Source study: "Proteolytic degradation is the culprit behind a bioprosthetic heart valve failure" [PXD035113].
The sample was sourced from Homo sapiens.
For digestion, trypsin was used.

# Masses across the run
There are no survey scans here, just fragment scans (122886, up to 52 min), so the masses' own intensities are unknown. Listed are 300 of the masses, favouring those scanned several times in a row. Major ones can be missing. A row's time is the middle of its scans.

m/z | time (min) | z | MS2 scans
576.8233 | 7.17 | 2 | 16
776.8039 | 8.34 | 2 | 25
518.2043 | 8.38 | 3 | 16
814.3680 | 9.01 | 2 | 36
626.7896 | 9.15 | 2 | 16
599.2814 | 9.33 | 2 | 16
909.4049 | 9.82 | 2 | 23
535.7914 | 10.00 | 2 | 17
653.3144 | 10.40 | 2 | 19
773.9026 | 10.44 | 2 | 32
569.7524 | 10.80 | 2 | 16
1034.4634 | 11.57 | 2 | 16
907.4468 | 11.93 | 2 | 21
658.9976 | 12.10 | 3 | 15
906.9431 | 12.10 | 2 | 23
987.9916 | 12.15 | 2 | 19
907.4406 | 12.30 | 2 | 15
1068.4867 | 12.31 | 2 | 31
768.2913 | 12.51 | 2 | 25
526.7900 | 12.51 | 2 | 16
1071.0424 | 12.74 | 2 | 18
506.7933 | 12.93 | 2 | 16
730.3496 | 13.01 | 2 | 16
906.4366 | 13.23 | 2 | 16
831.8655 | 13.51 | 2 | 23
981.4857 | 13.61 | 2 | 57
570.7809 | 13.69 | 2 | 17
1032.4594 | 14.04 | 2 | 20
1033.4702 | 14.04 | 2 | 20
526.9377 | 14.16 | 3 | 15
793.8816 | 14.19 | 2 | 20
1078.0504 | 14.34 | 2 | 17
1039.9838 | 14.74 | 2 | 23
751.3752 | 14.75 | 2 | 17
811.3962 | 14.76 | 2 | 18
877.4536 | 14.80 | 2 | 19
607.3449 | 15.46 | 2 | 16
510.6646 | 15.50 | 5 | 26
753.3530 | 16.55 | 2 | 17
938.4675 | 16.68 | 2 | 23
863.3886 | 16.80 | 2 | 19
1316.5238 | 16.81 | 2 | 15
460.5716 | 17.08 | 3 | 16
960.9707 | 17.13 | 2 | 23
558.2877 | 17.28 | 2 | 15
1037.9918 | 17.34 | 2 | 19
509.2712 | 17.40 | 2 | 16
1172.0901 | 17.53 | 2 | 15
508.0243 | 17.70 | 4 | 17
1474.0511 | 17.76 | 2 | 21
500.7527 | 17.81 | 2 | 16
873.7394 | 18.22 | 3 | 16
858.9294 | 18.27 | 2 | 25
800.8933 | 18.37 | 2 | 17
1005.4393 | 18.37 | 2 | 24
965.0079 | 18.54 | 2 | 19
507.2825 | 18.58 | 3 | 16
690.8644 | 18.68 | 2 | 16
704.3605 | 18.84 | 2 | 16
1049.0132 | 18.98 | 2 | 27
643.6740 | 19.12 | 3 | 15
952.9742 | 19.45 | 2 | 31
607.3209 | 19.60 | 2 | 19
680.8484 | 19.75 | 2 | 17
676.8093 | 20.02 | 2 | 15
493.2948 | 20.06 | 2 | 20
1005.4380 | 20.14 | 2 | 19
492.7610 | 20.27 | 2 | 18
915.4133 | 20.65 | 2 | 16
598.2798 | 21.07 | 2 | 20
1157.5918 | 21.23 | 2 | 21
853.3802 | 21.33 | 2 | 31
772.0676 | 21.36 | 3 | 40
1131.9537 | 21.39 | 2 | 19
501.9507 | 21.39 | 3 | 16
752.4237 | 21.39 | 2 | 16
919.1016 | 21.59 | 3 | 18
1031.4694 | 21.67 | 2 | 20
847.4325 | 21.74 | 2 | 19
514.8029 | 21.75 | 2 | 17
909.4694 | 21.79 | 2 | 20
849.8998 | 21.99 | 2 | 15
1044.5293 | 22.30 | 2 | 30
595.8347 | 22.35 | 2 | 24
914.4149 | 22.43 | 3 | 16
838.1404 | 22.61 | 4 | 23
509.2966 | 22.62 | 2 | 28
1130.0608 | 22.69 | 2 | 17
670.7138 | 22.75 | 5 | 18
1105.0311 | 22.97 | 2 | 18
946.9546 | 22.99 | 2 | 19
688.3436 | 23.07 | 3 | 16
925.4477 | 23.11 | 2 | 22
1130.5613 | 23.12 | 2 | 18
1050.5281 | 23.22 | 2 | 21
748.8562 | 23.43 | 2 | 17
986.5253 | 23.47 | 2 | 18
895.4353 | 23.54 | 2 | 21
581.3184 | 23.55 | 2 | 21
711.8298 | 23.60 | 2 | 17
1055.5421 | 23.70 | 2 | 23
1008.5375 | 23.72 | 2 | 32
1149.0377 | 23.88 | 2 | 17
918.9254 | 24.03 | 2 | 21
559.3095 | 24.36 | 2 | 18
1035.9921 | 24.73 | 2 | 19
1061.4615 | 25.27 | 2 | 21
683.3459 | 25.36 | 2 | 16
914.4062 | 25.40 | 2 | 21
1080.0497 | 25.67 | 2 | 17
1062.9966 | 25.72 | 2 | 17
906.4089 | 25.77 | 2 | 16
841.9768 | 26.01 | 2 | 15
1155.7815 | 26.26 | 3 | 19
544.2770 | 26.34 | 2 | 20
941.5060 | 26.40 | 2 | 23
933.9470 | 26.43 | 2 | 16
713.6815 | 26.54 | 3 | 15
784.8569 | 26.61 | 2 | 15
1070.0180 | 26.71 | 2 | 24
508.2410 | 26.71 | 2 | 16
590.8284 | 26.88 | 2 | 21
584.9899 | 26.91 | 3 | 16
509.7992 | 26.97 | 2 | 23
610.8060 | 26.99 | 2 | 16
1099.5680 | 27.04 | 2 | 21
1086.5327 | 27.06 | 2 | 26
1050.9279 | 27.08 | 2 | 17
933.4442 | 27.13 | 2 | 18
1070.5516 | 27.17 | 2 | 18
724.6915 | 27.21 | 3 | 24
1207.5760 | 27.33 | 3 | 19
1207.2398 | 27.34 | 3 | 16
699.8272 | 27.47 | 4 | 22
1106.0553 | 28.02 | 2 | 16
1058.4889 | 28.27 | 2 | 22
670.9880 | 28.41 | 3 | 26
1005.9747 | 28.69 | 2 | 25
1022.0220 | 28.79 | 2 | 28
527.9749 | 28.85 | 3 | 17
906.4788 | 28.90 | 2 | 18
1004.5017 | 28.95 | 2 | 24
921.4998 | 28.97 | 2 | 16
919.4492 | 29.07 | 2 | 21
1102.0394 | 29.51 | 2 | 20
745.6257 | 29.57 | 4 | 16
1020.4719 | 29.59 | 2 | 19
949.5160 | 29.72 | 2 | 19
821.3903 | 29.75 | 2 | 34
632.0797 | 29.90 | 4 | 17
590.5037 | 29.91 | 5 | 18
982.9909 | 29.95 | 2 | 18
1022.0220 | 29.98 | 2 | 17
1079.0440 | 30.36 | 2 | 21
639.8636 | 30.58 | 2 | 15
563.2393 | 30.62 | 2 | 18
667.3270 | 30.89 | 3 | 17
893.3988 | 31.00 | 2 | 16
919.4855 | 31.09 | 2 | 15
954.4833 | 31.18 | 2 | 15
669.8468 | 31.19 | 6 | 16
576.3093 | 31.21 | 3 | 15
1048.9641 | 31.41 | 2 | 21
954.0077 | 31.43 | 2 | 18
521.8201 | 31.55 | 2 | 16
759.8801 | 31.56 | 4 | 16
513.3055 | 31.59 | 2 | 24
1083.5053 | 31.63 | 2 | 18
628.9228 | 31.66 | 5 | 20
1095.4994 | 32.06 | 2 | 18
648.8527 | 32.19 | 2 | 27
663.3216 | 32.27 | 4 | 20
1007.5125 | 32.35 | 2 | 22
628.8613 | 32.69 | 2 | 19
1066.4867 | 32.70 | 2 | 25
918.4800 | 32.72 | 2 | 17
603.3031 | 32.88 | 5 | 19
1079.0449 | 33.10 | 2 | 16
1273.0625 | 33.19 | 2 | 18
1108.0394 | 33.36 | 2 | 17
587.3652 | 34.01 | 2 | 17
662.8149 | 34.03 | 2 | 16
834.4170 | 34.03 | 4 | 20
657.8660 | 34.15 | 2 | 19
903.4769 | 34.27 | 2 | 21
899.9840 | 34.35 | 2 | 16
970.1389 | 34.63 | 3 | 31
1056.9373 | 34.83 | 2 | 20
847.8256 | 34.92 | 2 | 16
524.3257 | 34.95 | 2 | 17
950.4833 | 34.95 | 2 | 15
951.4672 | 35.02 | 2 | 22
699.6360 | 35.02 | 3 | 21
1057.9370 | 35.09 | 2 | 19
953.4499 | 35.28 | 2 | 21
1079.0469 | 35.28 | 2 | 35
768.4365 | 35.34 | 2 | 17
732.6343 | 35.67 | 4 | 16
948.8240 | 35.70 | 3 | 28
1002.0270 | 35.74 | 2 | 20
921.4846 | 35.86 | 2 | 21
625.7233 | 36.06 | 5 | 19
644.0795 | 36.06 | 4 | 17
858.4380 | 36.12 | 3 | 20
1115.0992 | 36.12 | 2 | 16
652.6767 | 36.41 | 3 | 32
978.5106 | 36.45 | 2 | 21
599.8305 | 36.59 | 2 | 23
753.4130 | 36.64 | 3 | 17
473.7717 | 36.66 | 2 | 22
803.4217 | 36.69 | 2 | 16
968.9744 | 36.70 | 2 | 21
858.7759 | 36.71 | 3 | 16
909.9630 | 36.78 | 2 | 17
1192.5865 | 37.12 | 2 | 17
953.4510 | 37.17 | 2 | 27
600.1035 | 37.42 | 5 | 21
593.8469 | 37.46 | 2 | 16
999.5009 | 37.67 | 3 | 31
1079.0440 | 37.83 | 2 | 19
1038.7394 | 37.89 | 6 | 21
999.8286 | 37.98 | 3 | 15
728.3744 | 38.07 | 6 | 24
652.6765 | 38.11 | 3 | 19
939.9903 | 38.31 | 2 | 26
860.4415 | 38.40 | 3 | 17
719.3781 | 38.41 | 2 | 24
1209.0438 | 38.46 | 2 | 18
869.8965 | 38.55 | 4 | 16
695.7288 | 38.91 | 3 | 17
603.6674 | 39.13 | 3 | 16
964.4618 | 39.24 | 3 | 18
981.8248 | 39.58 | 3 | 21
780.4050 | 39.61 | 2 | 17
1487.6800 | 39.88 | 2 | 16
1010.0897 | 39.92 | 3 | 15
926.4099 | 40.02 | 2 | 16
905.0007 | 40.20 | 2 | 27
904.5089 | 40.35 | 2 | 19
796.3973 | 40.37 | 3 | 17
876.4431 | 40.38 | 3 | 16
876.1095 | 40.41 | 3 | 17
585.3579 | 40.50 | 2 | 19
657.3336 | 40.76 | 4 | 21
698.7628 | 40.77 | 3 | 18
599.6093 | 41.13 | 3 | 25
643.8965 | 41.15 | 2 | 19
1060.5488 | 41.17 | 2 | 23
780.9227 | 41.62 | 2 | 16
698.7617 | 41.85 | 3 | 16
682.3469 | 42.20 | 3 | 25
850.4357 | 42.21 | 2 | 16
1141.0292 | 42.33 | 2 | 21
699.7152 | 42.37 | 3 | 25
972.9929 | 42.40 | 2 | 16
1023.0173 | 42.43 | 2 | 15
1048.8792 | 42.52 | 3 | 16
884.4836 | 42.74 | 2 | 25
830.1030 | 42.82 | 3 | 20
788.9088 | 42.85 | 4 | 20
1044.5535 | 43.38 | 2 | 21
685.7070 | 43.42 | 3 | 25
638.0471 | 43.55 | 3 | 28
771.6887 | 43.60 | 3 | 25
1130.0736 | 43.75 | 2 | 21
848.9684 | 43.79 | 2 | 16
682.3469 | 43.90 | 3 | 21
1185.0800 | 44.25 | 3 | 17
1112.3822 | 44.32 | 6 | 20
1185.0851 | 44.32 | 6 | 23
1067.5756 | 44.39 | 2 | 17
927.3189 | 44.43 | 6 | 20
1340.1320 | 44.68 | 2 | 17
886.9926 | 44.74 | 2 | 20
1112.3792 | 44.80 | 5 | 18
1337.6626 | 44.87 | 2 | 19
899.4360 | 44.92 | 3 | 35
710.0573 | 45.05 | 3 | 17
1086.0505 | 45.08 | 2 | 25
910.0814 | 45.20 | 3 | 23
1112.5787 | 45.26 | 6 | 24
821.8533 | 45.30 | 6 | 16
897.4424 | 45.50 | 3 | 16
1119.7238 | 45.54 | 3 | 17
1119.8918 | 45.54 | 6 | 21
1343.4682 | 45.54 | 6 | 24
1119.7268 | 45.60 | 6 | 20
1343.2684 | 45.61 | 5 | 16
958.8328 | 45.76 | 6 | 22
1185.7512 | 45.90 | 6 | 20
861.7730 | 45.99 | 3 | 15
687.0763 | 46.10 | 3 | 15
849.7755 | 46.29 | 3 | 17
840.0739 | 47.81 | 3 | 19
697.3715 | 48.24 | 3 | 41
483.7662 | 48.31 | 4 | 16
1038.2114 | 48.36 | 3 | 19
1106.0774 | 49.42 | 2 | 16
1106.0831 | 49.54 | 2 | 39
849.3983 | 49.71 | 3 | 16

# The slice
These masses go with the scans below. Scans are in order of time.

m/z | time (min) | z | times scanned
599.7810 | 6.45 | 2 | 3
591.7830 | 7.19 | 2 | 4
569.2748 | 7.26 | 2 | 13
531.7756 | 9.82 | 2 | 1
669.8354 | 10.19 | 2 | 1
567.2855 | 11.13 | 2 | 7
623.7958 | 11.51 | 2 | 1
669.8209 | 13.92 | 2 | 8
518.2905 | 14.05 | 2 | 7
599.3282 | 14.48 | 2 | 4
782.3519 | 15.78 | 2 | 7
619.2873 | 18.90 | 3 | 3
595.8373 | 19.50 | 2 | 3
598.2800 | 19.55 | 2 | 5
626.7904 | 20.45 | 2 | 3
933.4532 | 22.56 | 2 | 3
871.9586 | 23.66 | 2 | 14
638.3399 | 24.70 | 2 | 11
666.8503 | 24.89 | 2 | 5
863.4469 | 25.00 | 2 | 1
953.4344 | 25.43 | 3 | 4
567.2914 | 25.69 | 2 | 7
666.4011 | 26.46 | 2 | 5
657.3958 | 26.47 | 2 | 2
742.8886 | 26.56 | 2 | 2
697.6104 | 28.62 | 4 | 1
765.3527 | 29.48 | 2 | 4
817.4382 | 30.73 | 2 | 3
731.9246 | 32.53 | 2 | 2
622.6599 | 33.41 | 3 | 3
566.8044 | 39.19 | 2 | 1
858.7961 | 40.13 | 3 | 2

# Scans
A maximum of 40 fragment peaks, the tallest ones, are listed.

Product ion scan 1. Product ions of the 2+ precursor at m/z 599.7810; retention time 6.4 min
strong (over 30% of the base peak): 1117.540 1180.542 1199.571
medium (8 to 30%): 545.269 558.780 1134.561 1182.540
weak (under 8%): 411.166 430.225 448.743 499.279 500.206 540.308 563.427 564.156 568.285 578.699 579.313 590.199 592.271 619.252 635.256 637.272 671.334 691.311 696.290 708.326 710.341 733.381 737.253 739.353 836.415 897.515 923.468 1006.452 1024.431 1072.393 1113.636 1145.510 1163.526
Suggested sequence: QM[+15.9949]SKYPSGER
Probability correct: 90%
Competing matches: none
Fragment ions: y5 at 545.27 | b5-NH3 at 637.27 | y6-NH3 at 691.31 | y6 at 708.33 | y7 at 836.42 | y8 at 923.47 | b9 at 1024.43

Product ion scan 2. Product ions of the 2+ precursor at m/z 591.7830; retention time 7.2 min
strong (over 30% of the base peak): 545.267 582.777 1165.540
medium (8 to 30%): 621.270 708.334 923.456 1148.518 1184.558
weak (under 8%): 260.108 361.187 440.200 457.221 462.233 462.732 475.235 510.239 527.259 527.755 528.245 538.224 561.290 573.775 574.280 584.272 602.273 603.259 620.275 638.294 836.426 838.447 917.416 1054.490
Against scan 1, this peptide measures about 16.00 Da lighter. Recurring here: that scan's y5, y6, y7 and y8.
Suggested sequence: QMSKYPSGER
Probability correct: 99%
Competing matches: none
Fragment ions: b2 at 260.11 | y3 at 361.19 | b8++ at 440.20 | b4-H2O at 457.22 | y8++ at 462.23 | b4 at 475.24 | int(MSKY) at 510.24 | y5-H2O at 527.26 | y9++ at 527.76 | y5-NH3 at 528.25 | y5 at 545.27 | parent-H2O++ at 582.78 | b5-H2O at 620.28 | b5-NH3 at 621.27 | b5 at 638.29 | y6 at 708.33 | y7 at 836.43 | y8 at 923.46 | y9 at 1054.49

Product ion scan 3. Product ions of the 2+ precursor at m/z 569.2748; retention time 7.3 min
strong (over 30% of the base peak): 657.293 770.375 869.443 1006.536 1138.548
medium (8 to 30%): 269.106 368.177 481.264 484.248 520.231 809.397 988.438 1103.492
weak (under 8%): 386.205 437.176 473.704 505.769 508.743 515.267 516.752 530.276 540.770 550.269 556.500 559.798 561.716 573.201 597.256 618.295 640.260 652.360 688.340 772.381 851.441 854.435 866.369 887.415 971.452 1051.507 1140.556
Suggested sequence: MHVLHC[+57.0215]QGR
Probability correct: 99%
Competing matches: none
Fragment ions: b2 at 269.11 | b3 at 368.18 | b8-NH3++ at 473.70 | b4 at 481.26 | y4 at 520.23 | y5-NH3 at 640.26 | y5 at 657.29 | y6 at 770.38 | y7 at 869.44

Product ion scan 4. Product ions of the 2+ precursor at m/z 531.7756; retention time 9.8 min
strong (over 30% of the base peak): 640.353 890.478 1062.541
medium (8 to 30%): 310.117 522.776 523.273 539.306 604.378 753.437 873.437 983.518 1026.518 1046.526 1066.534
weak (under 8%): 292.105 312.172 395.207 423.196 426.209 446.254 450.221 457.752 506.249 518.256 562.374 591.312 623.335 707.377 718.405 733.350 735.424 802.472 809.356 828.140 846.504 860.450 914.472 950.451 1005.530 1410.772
Suggested sequence: GDHLTNLHR
Probability correct: 99%
Competing matches: none
Fragment ions: b3-H2O at 292.11 | b3 at 310.12 | y2 at 312.17 | a4 at 395.21 | b4 at 423.20 | parent-H2O++ at 522.78 | parent-H2O++ isotope at 523.27 | y4 at 539.31 | y5-NH3 at 623.34 | y5 at 640.35 | b7-H2O at 733.35 | y6-H2O at 735.42 | y6 at 753.44 | y7 at 890.48 | y8 at 1005.53 | parent at 1062.54

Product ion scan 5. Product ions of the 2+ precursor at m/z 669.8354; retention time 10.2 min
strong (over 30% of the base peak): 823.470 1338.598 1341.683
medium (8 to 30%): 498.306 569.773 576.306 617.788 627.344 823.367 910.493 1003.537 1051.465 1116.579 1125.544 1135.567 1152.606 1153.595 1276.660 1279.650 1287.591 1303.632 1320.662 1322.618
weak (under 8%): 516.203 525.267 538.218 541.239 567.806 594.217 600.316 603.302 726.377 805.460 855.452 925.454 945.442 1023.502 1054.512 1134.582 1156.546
Suggested sequence: GENQSPVELHTK
Probability correct: 90%
Competing matches: none
Fragment ions: y4 at 498.31 | b5 at 516.20 | y10-H2O++ at 567.81 | y5 at 627.34 | y7-H2O at 805.46 | b8-H2O at 823.37 | y7 at 823.47 | y8 at 910.49 | y10-H2O at 1134.58 | y10-NH3 at 1135.57 | y10 at 1152.61

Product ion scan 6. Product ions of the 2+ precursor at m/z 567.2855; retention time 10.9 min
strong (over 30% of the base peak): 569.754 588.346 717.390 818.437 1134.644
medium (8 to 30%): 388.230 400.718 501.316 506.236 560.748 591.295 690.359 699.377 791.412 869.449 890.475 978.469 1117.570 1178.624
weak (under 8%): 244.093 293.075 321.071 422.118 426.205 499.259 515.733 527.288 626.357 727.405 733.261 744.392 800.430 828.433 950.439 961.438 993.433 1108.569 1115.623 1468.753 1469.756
Suggested sequence: DQVTVAM[+15.9949]TPR
Probability correct: 80%
Competing matches: none
Fragment ions: b2 at 244.09 | b4-H2O at 426.21 | y5 at 591.30 | y6 at 690.36 | y7-CH4SO at 727.41 | y7 at 791.41 | y8 at 890.48

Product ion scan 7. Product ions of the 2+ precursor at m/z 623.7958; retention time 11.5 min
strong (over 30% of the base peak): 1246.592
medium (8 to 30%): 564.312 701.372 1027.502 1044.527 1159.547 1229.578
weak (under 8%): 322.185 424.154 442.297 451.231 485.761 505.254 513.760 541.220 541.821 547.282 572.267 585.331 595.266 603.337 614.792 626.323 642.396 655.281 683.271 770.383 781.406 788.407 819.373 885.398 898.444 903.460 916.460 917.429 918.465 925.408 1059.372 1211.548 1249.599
Suggested sequence: SDQQSHLEFR
Probability correct: 99%
Competing matches: none
Fragment ions: y2 at 322.19 | y3 at 451.23 | y8-H2O++ at 513.76 | y4-NH3 at 547.28 | y4 at 564.31 | parent-H2O++ at 614.79 | a6 at 655.28 | b6 at 683.27 | y5 at 701.37 | y6-H2O at 770.38 | y6 at 788.41 | y7-H2O at 898.44 | y7 at 916.46 | b8 at 925.41 | y8-NH3 at 1027.50 | y8 at 1044.53 | y9 at 1159.55

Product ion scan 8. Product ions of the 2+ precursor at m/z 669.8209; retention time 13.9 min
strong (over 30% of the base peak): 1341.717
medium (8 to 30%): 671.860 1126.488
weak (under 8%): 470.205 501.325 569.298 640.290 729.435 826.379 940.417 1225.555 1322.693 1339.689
Suggested sequence: LVN[+0.9840]ANGEAVYC[+57.0215]K
Probability correct: 75%
Competing matches: LVNAN[+0.9840]GEAVYC[+57.0215]K (15%)
Fragment ions (best match): y3 at 470.21 | y7 at 826.38 | y8 at 940.42 | y10 at 1126.49 | y11 at 1225.56

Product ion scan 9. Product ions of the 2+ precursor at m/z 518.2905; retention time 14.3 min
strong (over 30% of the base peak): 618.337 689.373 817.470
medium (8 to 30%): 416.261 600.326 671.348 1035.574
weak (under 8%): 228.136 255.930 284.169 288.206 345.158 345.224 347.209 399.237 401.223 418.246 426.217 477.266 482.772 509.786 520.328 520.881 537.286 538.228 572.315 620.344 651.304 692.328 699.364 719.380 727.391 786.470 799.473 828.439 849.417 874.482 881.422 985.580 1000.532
Suggested sequence: AFKAW[+15.9949]AVAR
Probability correct: 90%
Competing matches: none
Fragment ions: int(AW[+15.9949]A) at 345.16 | y3 at 345.22 | b3 at 347.21 | y4-NH3 at 399.24 | b4-NH3 at 401.22 | y4 at 416.26 | b4 at 418.25 | y8++ at 482.77 | y5 at 618.34 | y6 at 689.37 | y7 at 817.47 | parent at 1035.57

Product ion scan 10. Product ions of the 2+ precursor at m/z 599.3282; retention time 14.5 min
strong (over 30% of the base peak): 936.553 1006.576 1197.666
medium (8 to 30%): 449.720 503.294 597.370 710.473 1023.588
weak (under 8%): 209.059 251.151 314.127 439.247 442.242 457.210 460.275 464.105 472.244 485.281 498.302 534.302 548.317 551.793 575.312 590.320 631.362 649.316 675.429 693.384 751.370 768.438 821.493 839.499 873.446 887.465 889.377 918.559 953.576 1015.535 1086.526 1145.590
Suggested sequence: SSSPELVTHLK
Probability correct: 99%
Competing matches: none
Fragment ions: int(HL) at 251.15 | y8-NH3++ at 460.28 | y4 at 498.30 | y9-H2O++ at 503.29 | parent-H2O++ at 590.32 | y5 at 597.37 | y7-H2O at 821.49 | y7 at 839.50 | y8-H2O at 918.56 | y8 at 936.55 | y9-NH3 at 1006.58 | y9 at 1023.59

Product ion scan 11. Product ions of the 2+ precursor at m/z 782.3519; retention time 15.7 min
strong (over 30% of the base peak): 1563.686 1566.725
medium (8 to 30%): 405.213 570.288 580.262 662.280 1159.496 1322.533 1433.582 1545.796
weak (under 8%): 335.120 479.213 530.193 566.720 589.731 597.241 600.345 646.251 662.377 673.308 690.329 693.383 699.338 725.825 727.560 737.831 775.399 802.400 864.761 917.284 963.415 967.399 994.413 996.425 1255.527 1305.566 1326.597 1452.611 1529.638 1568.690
Suggested sequence: IQYYC[+57.0215]HEPYYK
Probability correct: 99%
Competing matches: none
Fragment ions: b3 at 405.21 | y4 at 570.29 | y5 at 699.34 | b7 at 994.41 | y7 at 996.43 | y8 at 1159.50 | y9 at 1322.53 | y10-NH3 at 1433.58 | parent at 1563.69

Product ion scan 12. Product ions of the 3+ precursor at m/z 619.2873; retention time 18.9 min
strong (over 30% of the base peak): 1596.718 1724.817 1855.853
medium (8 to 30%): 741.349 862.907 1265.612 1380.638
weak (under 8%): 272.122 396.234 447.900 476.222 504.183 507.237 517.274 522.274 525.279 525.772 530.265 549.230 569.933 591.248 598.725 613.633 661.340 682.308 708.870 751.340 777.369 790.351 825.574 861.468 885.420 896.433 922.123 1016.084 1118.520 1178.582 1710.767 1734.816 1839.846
Suggested sequence: MKDTDSEEEIREAFR
Probability correct: 99%
Competing matches: none
Fragment ions: y6++ at 396.23 | b4 at 476.22 | y4 at 522.27 | y8++ at 525.28 | b5 at 591.25 | y5-NH3 at 661.34 | y11-NH3++ at 682.31 | y12++ at 741.35 | y13-NH3++ at 790.35 | y14++ at 862.91 | y9 at 1178.58 | y10 at 1265.61 | y11 at 1380.64 | y13 at 1596.72 | y14 at 1724.82 | parent at 1855.85

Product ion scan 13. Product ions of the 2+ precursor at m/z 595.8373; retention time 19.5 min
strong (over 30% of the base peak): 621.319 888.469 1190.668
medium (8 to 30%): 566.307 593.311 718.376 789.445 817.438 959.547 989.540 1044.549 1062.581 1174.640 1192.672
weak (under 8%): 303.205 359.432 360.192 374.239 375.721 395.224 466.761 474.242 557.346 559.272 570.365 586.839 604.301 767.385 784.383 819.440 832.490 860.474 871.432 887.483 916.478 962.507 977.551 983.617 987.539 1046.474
Suggested sequence: [+57.0215]-RPYFPVAVGK
Probability correct: 80%
Competing matches: none
Fragment ions: y3 at 303.21 | y4 at 374.24 | b3 at 474.24 | y6 at 570.37 | parent-H2O++ at 586.84 | b4 at 621.32 | b5 at 718.38 | a6 at 789.45 | b6 at 817.44 | b7-NH3 at 871.43 | b7 at 888.47 | a8 at 959.55 | y9 at 977.55 | b8 at 987.54 | b9 at 1044.55 | parent at 1190.67

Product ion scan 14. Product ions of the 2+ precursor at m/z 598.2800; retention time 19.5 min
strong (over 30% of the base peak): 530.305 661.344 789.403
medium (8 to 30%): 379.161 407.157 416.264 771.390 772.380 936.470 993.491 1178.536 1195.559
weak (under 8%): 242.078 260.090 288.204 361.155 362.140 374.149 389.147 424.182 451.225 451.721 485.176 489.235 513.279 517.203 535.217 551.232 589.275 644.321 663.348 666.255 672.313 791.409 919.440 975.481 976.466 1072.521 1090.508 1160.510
Suggested sequence: DSGFQMNQLR
Probability correct: 99%
Competing matches: none
Fragment ions: b3-H2O at 242.08 | b3 at 260.09 | y2 at 288.20 | int(QMN) at 374.15 | a4 at 379.16 | b4-H2O at 389.15 | b4 at 407.16 | y3 at 416.26 | y4-NH3 at 513.28 | b5-H2O at 517.20 | y4 at 530.31 | b5 at 535.22 | parent-H2O++ at 589.28 | y5-NH3 at 644.32 | y5 at 661.34 | b6 at 666.26 | y6-NH3 at 772.38 | y6 at 789.40 | y7-NH3 at 919.44 | y7 at 936.47 | y8-NH3 at 976.47 | y8 at 993.49 | parent at 1195.56

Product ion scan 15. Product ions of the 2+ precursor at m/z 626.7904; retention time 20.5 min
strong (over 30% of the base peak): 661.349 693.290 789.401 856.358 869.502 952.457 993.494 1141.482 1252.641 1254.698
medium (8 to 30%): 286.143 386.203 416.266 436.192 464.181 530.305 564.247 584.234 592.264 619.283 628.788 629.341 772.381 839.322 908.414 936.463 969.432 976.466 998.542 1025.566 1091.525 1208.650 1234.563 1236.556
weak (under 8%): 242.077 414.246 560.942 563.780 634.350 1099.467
Relative to scan 14, this peptide measures about 57.02 Da heavier. Recurring here: scan 14's y3, y4, y5, y6, y7 and y8. Moved by the same mass: scan 14's b4 to 464.18.
Suggested sequence: [+57.0215]-DSGFQMNQLR
Probability correct: 60%
Competing matches: D[+57.0215]SGFQMNQLR (10%)
Fragment ions (best match): b2-H2O at 242.08 | y3 at 416.27 | b4 at 464.18 | y4 at 530.31 | y5 at 661.35 | y6-NH3 at 772.38 | y6 at 789.40 | y7 at 936.46 | y8-NH3 at 976.47 | y8 at 993.49

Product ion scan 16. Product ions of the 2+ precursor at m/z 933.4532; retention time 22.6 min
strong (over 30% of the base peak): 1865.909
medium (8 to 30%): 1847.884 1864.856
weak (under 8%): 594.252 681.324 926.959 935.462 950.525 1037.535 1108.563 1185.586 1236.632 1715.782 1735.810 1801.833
Suggested sequence: ENADSLQASLRPHADEL
Probability correct: 90%
Competing matches: none
Fragment ions: y6 at 681.32 | y9 at 1037.54 | y10 at 1108.56 | b11 at 1185.59 | y11 at 1236.63 | parent at 1865.91

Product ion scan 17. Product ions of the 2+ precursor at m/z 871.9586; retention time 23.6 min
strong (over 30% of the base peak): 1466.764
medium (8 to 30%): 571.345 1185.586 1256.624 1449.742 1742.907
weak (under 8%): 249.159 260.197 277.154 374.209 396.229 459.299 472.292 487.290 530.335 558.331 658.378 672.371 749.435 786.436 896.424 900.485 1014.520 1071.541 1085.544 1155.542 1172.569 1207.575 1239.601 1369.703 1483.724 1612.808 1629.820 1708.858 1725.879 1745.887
Suggested sequence: LYPIANGNNQSPVDIK
Probability correct: 99%
Competing matches: none
Fragment ions: a2 at 249.16 | y2 at 260.20 | b2 at 277.15 | b3 at 374.21 | a4 at 459.30 | b4 at 487.29 | a5 at 530.34 | b5 at 558.33 | y5 at 571.35 | y6 at 658.38 | b6 at 672.37 | y7 at 786.44 | y8 at 900.49 | y9 at 1014.52 | y10 at 1071.54 | b10 at 1085.54 | b11-NH3 at 1155.54 | b11 at 1172.57 | y11 at 1185.59 | y12-NH3 at 1239.60 | y12 at 1256.62 | y13 at 1369.70 | y14-NH3 at 1449.74 | y14 at 1466.76 | b14 at 1483.72 | y15-NH3 at 1612.81 | y15 at 1629.82 | parent at 1742.91

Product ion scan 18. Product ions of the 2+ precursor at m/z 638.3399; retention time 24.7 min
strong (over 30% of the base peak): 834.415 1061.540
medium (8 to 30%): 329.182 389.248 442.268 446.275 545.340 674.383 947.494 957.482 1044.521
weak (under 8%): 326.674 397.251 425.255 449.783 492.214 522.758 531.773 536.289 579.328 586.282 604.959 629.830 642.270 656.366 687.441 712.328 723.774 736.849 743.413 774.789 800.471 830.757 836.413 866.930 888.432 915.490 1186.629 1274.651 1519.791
Suggested sequence: TLNIC[+57.0215]EVGTIR
Probability correct: 99%
Competing matches: none
Fragment ions: b3 at 329.18 | y3 at 389.25 | b4 at 442.27 | y4 at 446.28 | y9-NH3++ at 522.76 | y5 at 545.34 | parent-NH3++ at 629.83 | y6-H2O at 656.37 | y6 at 674.38 | y7 at 834.42 | y8 at 947.49 | y9-NH3 at 1044.52 | y9 at 1061.54

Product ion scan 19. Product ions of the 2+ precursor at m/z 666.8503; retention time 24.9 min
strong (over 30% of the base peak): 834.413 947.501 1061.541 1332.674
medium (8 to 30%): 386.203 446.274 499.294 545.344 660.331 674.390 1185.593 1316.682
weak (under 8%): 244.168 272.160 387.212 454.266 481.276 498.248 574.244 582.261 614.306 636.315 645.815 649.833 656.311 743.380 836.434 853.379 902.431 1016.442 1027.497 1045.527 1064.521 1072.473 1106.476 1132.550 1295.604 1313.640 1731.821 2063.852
Suggested sequence: [+57.0215]-TLNIC[+57.0215]EVGTIR
Probability correct: 50%
Competing matches: none
Fragment ions: a2 at 244.17 | b2 at 272.16 | b3 at 386.20 | y4 at 446.27 | b4-H2O at 481.28 | b4 at 499.29 | y5 at 545.34 | y6 at 674.39 | y7 at 834.41 | y8 at 947.50 | b9-H2O at 1027.50 | y9 at 1061.54

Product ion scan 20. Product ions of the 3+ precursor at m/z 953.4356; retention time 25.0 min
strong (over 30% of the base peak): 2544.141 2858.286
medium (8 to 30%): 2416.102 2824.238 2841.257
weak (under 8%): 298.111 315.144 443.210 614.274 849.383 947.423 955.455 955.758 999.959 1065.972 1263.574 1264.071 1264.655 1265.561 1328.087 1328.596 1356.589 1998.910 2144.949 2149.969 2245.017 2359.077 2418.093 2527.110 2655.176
Suggested sequence: WQQGNVFSC[+57.0215]SVMHEALH[+57.0215]NHYTQK
Probability correct: 10%
Competing matches: WQQGNVFSC[+57.0215]SVMHEALHNH[+57.0215]YTQK (10%); WQQGNVFSC[+57.0215]SVMH[+57.0215]EALHNHYTQK (10%)
Fragment ions (best match): b2 at 315.14 | b3 at 443.21 | b5 at 614.27 | b8 at 947.42 | y16++ at 999.96 | y21-H2O++ at 1263.57 | y21-NH3++ at 1264.07 | y22-NH3++ at 1328.09 | y22-NH3++ isotope at 1328.60 | b22++ at 1356.59 | y16 at 1998.91 | y18 at 2245.02 | y19 at 2359.08 | y20 at 2416.10 | y21-NH3 at 2527.11 | y21 at 2544.14 | y22-NH3 at 2655.18 | parent at 2858.29

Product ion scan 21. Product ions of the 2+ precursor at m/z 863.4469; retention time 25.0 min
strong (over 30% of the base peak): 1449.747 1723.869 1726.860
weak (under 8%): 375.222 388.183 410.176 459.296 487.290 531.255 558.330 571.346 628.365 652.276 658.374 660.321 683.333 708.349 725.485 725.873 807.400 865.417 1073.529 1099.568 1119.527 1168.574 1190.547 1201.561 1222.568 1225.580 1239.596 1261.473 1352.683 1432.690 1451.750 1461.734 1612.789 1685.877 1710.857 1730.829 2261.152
Suggested sequence: LYPIAN[-17.0265]GNNQSPVDIK
Probability correct: 25%
Competing matches: LYPIANGN[-17.0265]NQSPVDIK (20%); LYPIANGNN[-17.0265]QSPVDIK (20%); LYPIANGNNQ[-17.0265]SPVDIK (10%)
Fragment ions (best match): y3 at 375.22 | a4 at 459.30 | b4 at 487.29 | b5 at 558.33 | y5 at 571.35 | y6 at 658.37 | y11 at 1168.57 | y12-NH3 at 1222.57 | y12 at 1239.60 | y13 at 1352.68 | y14-NH3 at 1432.69 | y14 at 1449.75 | y15 at 1612.79

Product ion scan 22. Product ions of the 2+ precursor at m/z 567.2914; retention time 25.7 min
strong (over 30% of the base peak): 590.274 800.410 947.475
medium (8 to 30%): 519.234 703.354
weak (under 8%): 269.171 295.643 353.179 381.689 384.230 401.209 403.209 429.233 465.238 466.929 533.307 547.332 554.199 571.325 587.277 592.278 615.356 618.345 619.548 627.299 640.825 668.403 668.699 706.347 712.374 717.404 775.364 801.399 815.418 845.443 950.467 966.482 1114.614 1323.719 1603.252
Suggested sequence: SVFPLAPC[+57.0215]SR
Probability correct: 99%
Competing matches: none
Fragment ions: y5++ at 295.64 | y8-H2O++ at 465.24 | y4 at 519.23 | y5 at 590.27 | b6 at 615.36 | y6 at 703.35 | y7 at 800.41 | y8 at 947.48

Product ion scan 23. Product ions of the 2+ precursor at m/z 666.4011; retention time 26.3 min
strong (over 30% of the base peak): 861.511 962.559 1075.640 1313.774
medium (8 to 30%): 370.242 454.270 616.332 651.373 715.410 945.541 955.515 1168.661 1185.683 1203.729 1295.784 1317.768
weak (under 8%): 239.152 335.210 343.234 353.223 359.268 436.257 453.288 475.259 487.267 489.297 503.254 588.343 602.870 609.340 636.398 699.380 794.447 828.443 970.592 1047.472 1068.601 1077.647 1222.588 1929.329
Suggested sequence: QKLTPLYELVK
Probability correct: 99%
Competing matches: none
Fragment ions: b2-H2O at 239.15 | int(KLT) at 343.23 | b3-NH3 at 353.22 | y3 at 359.27 | b3 at 370.24 | b4-H2O at 453.29 | b4-NH3 at 454.27 | int(TPLY) at 475.26 | b8++ at 487.27 | int(PLYE) at 503.25 | int(PLYEL) at 616.33 | y5 at 651.37 | y7 at 861.51 | y8-NH3 at 945.54 | b8-H2O at 955.52 | y8 at 962.56 | b9-H2O at 1068.60 | y9 at 1075.64 | b10-NH3 at 1168.66 | b10 at 1185.68 | y10 at 1203.73

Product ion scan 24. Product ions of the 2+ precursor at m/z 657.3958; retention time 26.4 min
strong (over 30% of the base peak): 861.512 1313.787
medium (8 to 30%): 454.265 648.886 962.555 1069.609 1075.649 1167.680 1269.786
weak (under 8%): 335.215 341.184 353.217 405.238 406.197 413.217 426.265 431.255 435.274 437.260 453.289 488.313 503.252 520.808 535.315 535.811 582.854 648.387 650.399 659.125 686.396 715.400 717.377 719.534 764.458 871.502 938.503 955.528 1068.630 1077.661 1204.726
Suggested sequence: unknown

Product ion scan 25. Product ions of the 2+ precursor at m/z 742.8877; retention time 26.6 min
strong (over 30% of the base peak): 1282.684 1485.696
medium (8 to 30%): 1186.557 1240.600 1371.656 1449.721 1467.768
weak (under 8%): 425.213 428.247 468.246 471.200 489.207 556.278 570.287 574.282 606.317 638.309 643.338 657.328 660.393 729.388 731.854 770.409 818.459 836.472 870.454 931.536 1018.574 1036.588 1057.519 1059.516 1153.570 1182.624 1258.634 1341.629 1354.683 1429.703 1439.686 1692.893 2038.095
Suggested sequence: LK[+57.0215]EGMLSIMSYR
Probability correct: 25%
Competing matches: [+57.0215]-LKEGMLSIMSYR (10%)
Fragment ions (best match): y3 at 425.21 | b3 at 428.25 | b4-NH3 at 468.25 | b10++ at 574.28 | b6 at 729.39 | y9 at 1057.52 | y10 at 1186.56 | y11 at 1371.66

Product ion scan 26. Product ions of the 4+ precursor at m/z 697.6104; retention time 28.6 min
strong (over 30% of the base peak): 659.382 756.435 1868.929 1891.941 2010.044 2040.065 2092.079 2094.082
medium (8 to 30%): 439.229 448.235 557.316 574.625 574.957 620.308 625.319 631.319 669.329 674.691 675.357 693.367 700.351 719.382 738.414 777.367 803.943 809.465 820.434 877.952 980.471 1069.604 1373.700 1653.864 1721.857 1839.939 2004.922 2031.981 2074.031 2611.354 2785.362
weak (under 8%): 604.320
Suggested sequence: GPLQHHNLLVC[+57.0215]HVTDFYPGSIQVR
Probability correct: 60%
Competing matches: none
Fragment ions: b15+++ at 574.63 | b15+++ isotope at 574.96 | y6 at 659.38 | y7-H2O at 738.41 | y7 at 756.44 | b15 at 1721.86 | b16 at 1868.93 | b17 at 2031.98

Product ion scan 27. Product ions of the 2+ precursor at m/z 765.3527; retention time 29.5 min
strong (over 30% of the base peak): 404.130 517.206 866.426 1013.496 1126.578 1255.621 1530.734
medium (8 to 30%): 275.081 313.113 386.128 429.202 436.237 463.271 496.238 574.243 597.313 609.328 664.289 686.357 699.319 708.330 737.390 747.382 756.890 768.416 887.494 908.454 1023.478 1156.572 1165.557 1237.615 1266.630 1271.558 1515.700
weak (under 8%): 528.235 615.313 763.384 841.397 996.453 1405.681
Suggested sequence: NC[+57.0215]ELFEQLGEYK
Probability correct: 99%
Competing matches: none
Fragment ions: b2 at 275.08 | b3 at 404.13 | y4 at 496.24 | b4 at 517.21 | y5 at 609.33 | y11-H2O++ at 699.32 | y11++ at 708.33 | y6 at 737.39 | y7 at 866.43 | y8-NH3 at 996.45 | y8 at 1013.50 | y9 at 1126.58 | y10-H2O at 1237.62 | y10 at 1255.62

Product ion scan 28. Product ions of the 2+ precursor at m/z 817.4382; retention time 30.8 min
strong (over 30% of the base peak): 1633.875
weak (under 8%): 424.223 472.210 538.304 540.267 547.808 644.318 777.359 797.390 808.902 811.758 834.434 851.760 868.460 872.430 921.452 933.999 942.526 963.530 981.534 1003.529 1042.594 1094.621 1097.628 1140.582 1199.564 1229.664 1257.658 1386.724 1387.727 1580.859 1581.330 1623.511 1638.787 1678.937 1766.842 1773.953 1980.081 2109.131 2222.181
Suggested sequence: [+57.0215]-RPWNVASLIYETK
Probability correct: 25%
Competing matches: none
Fragment ions: y4 at 540.27 | b9++ at 547.81 | b8-H2O at 963.53 | b8 at 981.53 | b9 at 1094.62 | b10 at 1257.66 | b11 at 1386.72 | b11 isotope at 1387.73 | parent at 1633.88

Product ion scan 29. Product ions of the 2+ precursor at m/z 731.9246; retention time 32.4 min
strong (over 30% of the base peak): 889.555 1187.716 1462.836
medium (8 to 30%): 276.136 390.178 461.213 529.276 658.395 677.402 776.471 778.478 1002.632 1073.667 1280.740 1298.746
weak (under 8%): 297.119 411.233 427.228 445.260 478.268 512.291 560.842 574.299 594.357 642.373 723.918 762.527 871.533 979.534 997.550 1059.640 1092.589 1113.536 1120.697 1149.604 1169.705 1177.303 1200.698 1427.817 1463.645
Suggested sequence: FQNALLVRYT[-18.0106]KK
Probability correct: 75%
Competing matches: none
Fragment ions: b2 at 276.14 | b3 at 390.18 | int(QNAL) at 427.23 | b4 at 461.21 | b5 at 574.30 | y10++ at 594.36 | y11++ at 658.40 | y5 at 677.40 | y6 at 776.47 | y7-H2O at 871.53 | y7 at 889.56 | y8 at 1002.63 | y9 at 1073.67 | y10-H2O at 1169.71 | y10 at 1187.72 | b11-H2O at 1298.75 | parent at 1462.84

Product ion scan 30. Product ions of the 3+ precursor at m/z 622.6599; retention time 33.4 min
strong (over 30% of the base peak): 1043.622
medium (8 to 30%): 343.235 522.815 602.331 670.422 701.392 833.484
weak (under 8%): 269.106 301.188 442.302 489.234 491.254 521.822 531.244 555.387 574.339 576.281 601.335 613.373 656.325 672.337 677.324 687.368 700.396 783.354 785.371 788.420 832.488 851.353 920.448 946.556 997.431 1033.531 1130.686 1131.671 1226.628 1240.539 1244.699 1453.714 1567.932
Suggested sequence: HMYVFGDFKDVLIPGK
Probability correct: 90%
Competing matches: none
Fragment ions: b2 at 269.11 | y3 at 301.19 | b4 at 531.24 | b8 at 997.43 | b10 at 1240.54

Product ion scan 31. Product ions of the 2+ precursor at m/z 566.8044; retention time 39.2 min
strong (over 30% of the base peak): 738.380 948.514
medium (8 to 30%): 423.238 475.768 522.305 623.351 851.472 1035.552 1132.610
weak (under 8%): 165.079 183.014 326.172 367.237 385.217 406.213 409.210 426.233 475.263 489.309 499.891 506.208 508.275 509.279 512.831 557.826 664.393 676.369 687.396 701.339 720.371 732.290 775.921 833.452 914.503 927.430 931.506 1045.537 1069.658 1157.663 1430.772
Suggested sequence: PSPIDTVFTR
Probability correct: 99%
Competing matches: none
Fragment ions: int(PID) at 326.17 | y3-NH3 at 406.21 | y3 at 423.24 | y7++ at 426.23 | y9-H2O++ at 509.28 | y4 at 522.31 | y5 at 623.35 | y6-H2O at 720.37 | y6 at 738.38 | y7-H2O at 833.45 | y7 at 851.47 | y8-NH3 at 931.51 | y8 at 948.51 | y9 at 1035.55 | parent at 1132.61

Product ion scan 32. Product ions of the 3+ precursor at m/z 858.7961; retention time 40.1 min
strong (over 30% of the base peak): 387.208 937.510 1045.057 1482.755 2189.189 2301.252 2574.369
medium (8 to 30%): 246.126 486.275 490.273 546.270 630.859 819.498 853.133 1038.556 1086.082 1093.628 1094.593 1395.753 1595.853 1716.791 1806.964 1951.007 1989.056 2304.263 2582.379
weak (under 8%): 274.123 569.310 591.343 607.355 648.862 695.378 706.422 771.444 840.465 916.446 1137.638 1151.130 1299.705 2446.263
Suggested sequence: C[+57.0215]LLVTLAAHLPAEFTPAVHASLDK
Probability correct: 90%
Competing matches: none
Fragment ions: a2 at 246.13 | b2 at 274.12 | b3 at 387.21 | b4 at 486.28 | b9++ at 490.27 | b5-H2O at 569.31 | b12++ at 630.86 | b13++ at 695.38 | b7 at 771.44 | y8 at 840.47 | y9 at 937.51 | y10 at 1038.56 | y20++ at 1045.06 | y21-NH3++ at 1086.08 | y21++ at 1094.59 | y22++ at 1151.13 | y14 at 1482.76 | y15 at 1595.85 | y22 at 2301.25 | parent at 2574.37

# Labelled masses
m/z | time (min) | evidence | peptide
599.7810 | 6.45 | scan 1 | QM[+15.9949]SKYPSGER
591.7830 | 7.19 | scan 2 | QMSKYPSGER
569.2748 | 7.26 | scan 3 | MHVLHC[+57.0215]QGR
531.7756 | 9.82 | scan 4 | GDHLTNLHR
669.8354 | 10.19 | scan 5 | GENQSPVELHTK
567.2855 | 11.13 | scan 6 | DQVTVAM[+15.9949]TPR (uncertain)
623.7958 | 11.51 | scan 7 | SDQQSHLEFR
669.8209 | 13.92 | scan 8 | LVN[+0.9840]ANGEAVYC[+57.0215]K (site uncertain)
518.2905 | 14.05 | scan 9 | AFKAW[+15.9949]AVAR
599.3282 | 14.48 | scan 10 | SSSPELVTHLK
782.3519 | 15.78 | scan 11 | IQYYC[+57.0215]HEPYYK
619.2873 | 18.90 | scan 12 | MKDTDSEEEIREAFR
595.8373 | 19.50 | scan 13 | [+57.0215]-RPYFPVAVGK (uncertain)
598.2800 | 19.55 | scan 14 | DSGFQMNQLR
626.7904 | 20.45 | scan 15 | [+57.0215]-DSGFQMNQLR (uncertain)
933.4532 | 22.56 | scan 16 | ENADSLQASLRPHADEL
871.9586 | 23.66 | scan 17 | LYPIANGNNQSPVDIK
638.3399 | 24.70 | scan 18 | TLNIC[+57.0215]EVGTIR
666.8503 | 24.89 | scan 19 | [+57.0215]-TLNIC[+57.0215]EVGTIR (only a guess)
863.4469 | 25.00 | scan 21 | LYPIAN[-17.0265]GNNQSPVDIK (only a guess)
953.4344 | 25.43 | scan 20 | WQQGNVFSC[+57.0215]SVMHEALH[+57.0215]NHYTQK (only a guess)
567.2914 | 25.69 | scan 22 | SVFPLAPC[+57.0215]SR
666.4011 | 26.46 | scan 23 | QKLTPLYELVK
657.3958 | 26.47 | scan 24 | unknown
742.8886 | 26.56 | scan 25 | LK[+57.0215]EGMLSIMSYR (only a guess)
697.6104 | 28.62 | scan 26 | GPLQHHNLLVC[+57.0215]HVTDFYPGSIQVR (uncertain)
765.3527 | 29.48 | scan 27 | NC[+57.0215]ELFEQLGEYK
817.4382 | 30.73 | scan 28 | [+57.0215]-RPWNVASLIYETK (only a guess)
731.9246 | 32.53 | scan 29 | FQNALLVRYT[-18.0106]KK (uncertain)
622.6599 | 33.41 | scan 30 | HMYVFGDFKDVLIPGK
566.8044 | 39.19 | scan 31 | PSPIDTVFTR
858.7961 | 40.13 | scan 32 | C[+57.0215]LLVTLAAHLPAEFTPAVHASLDK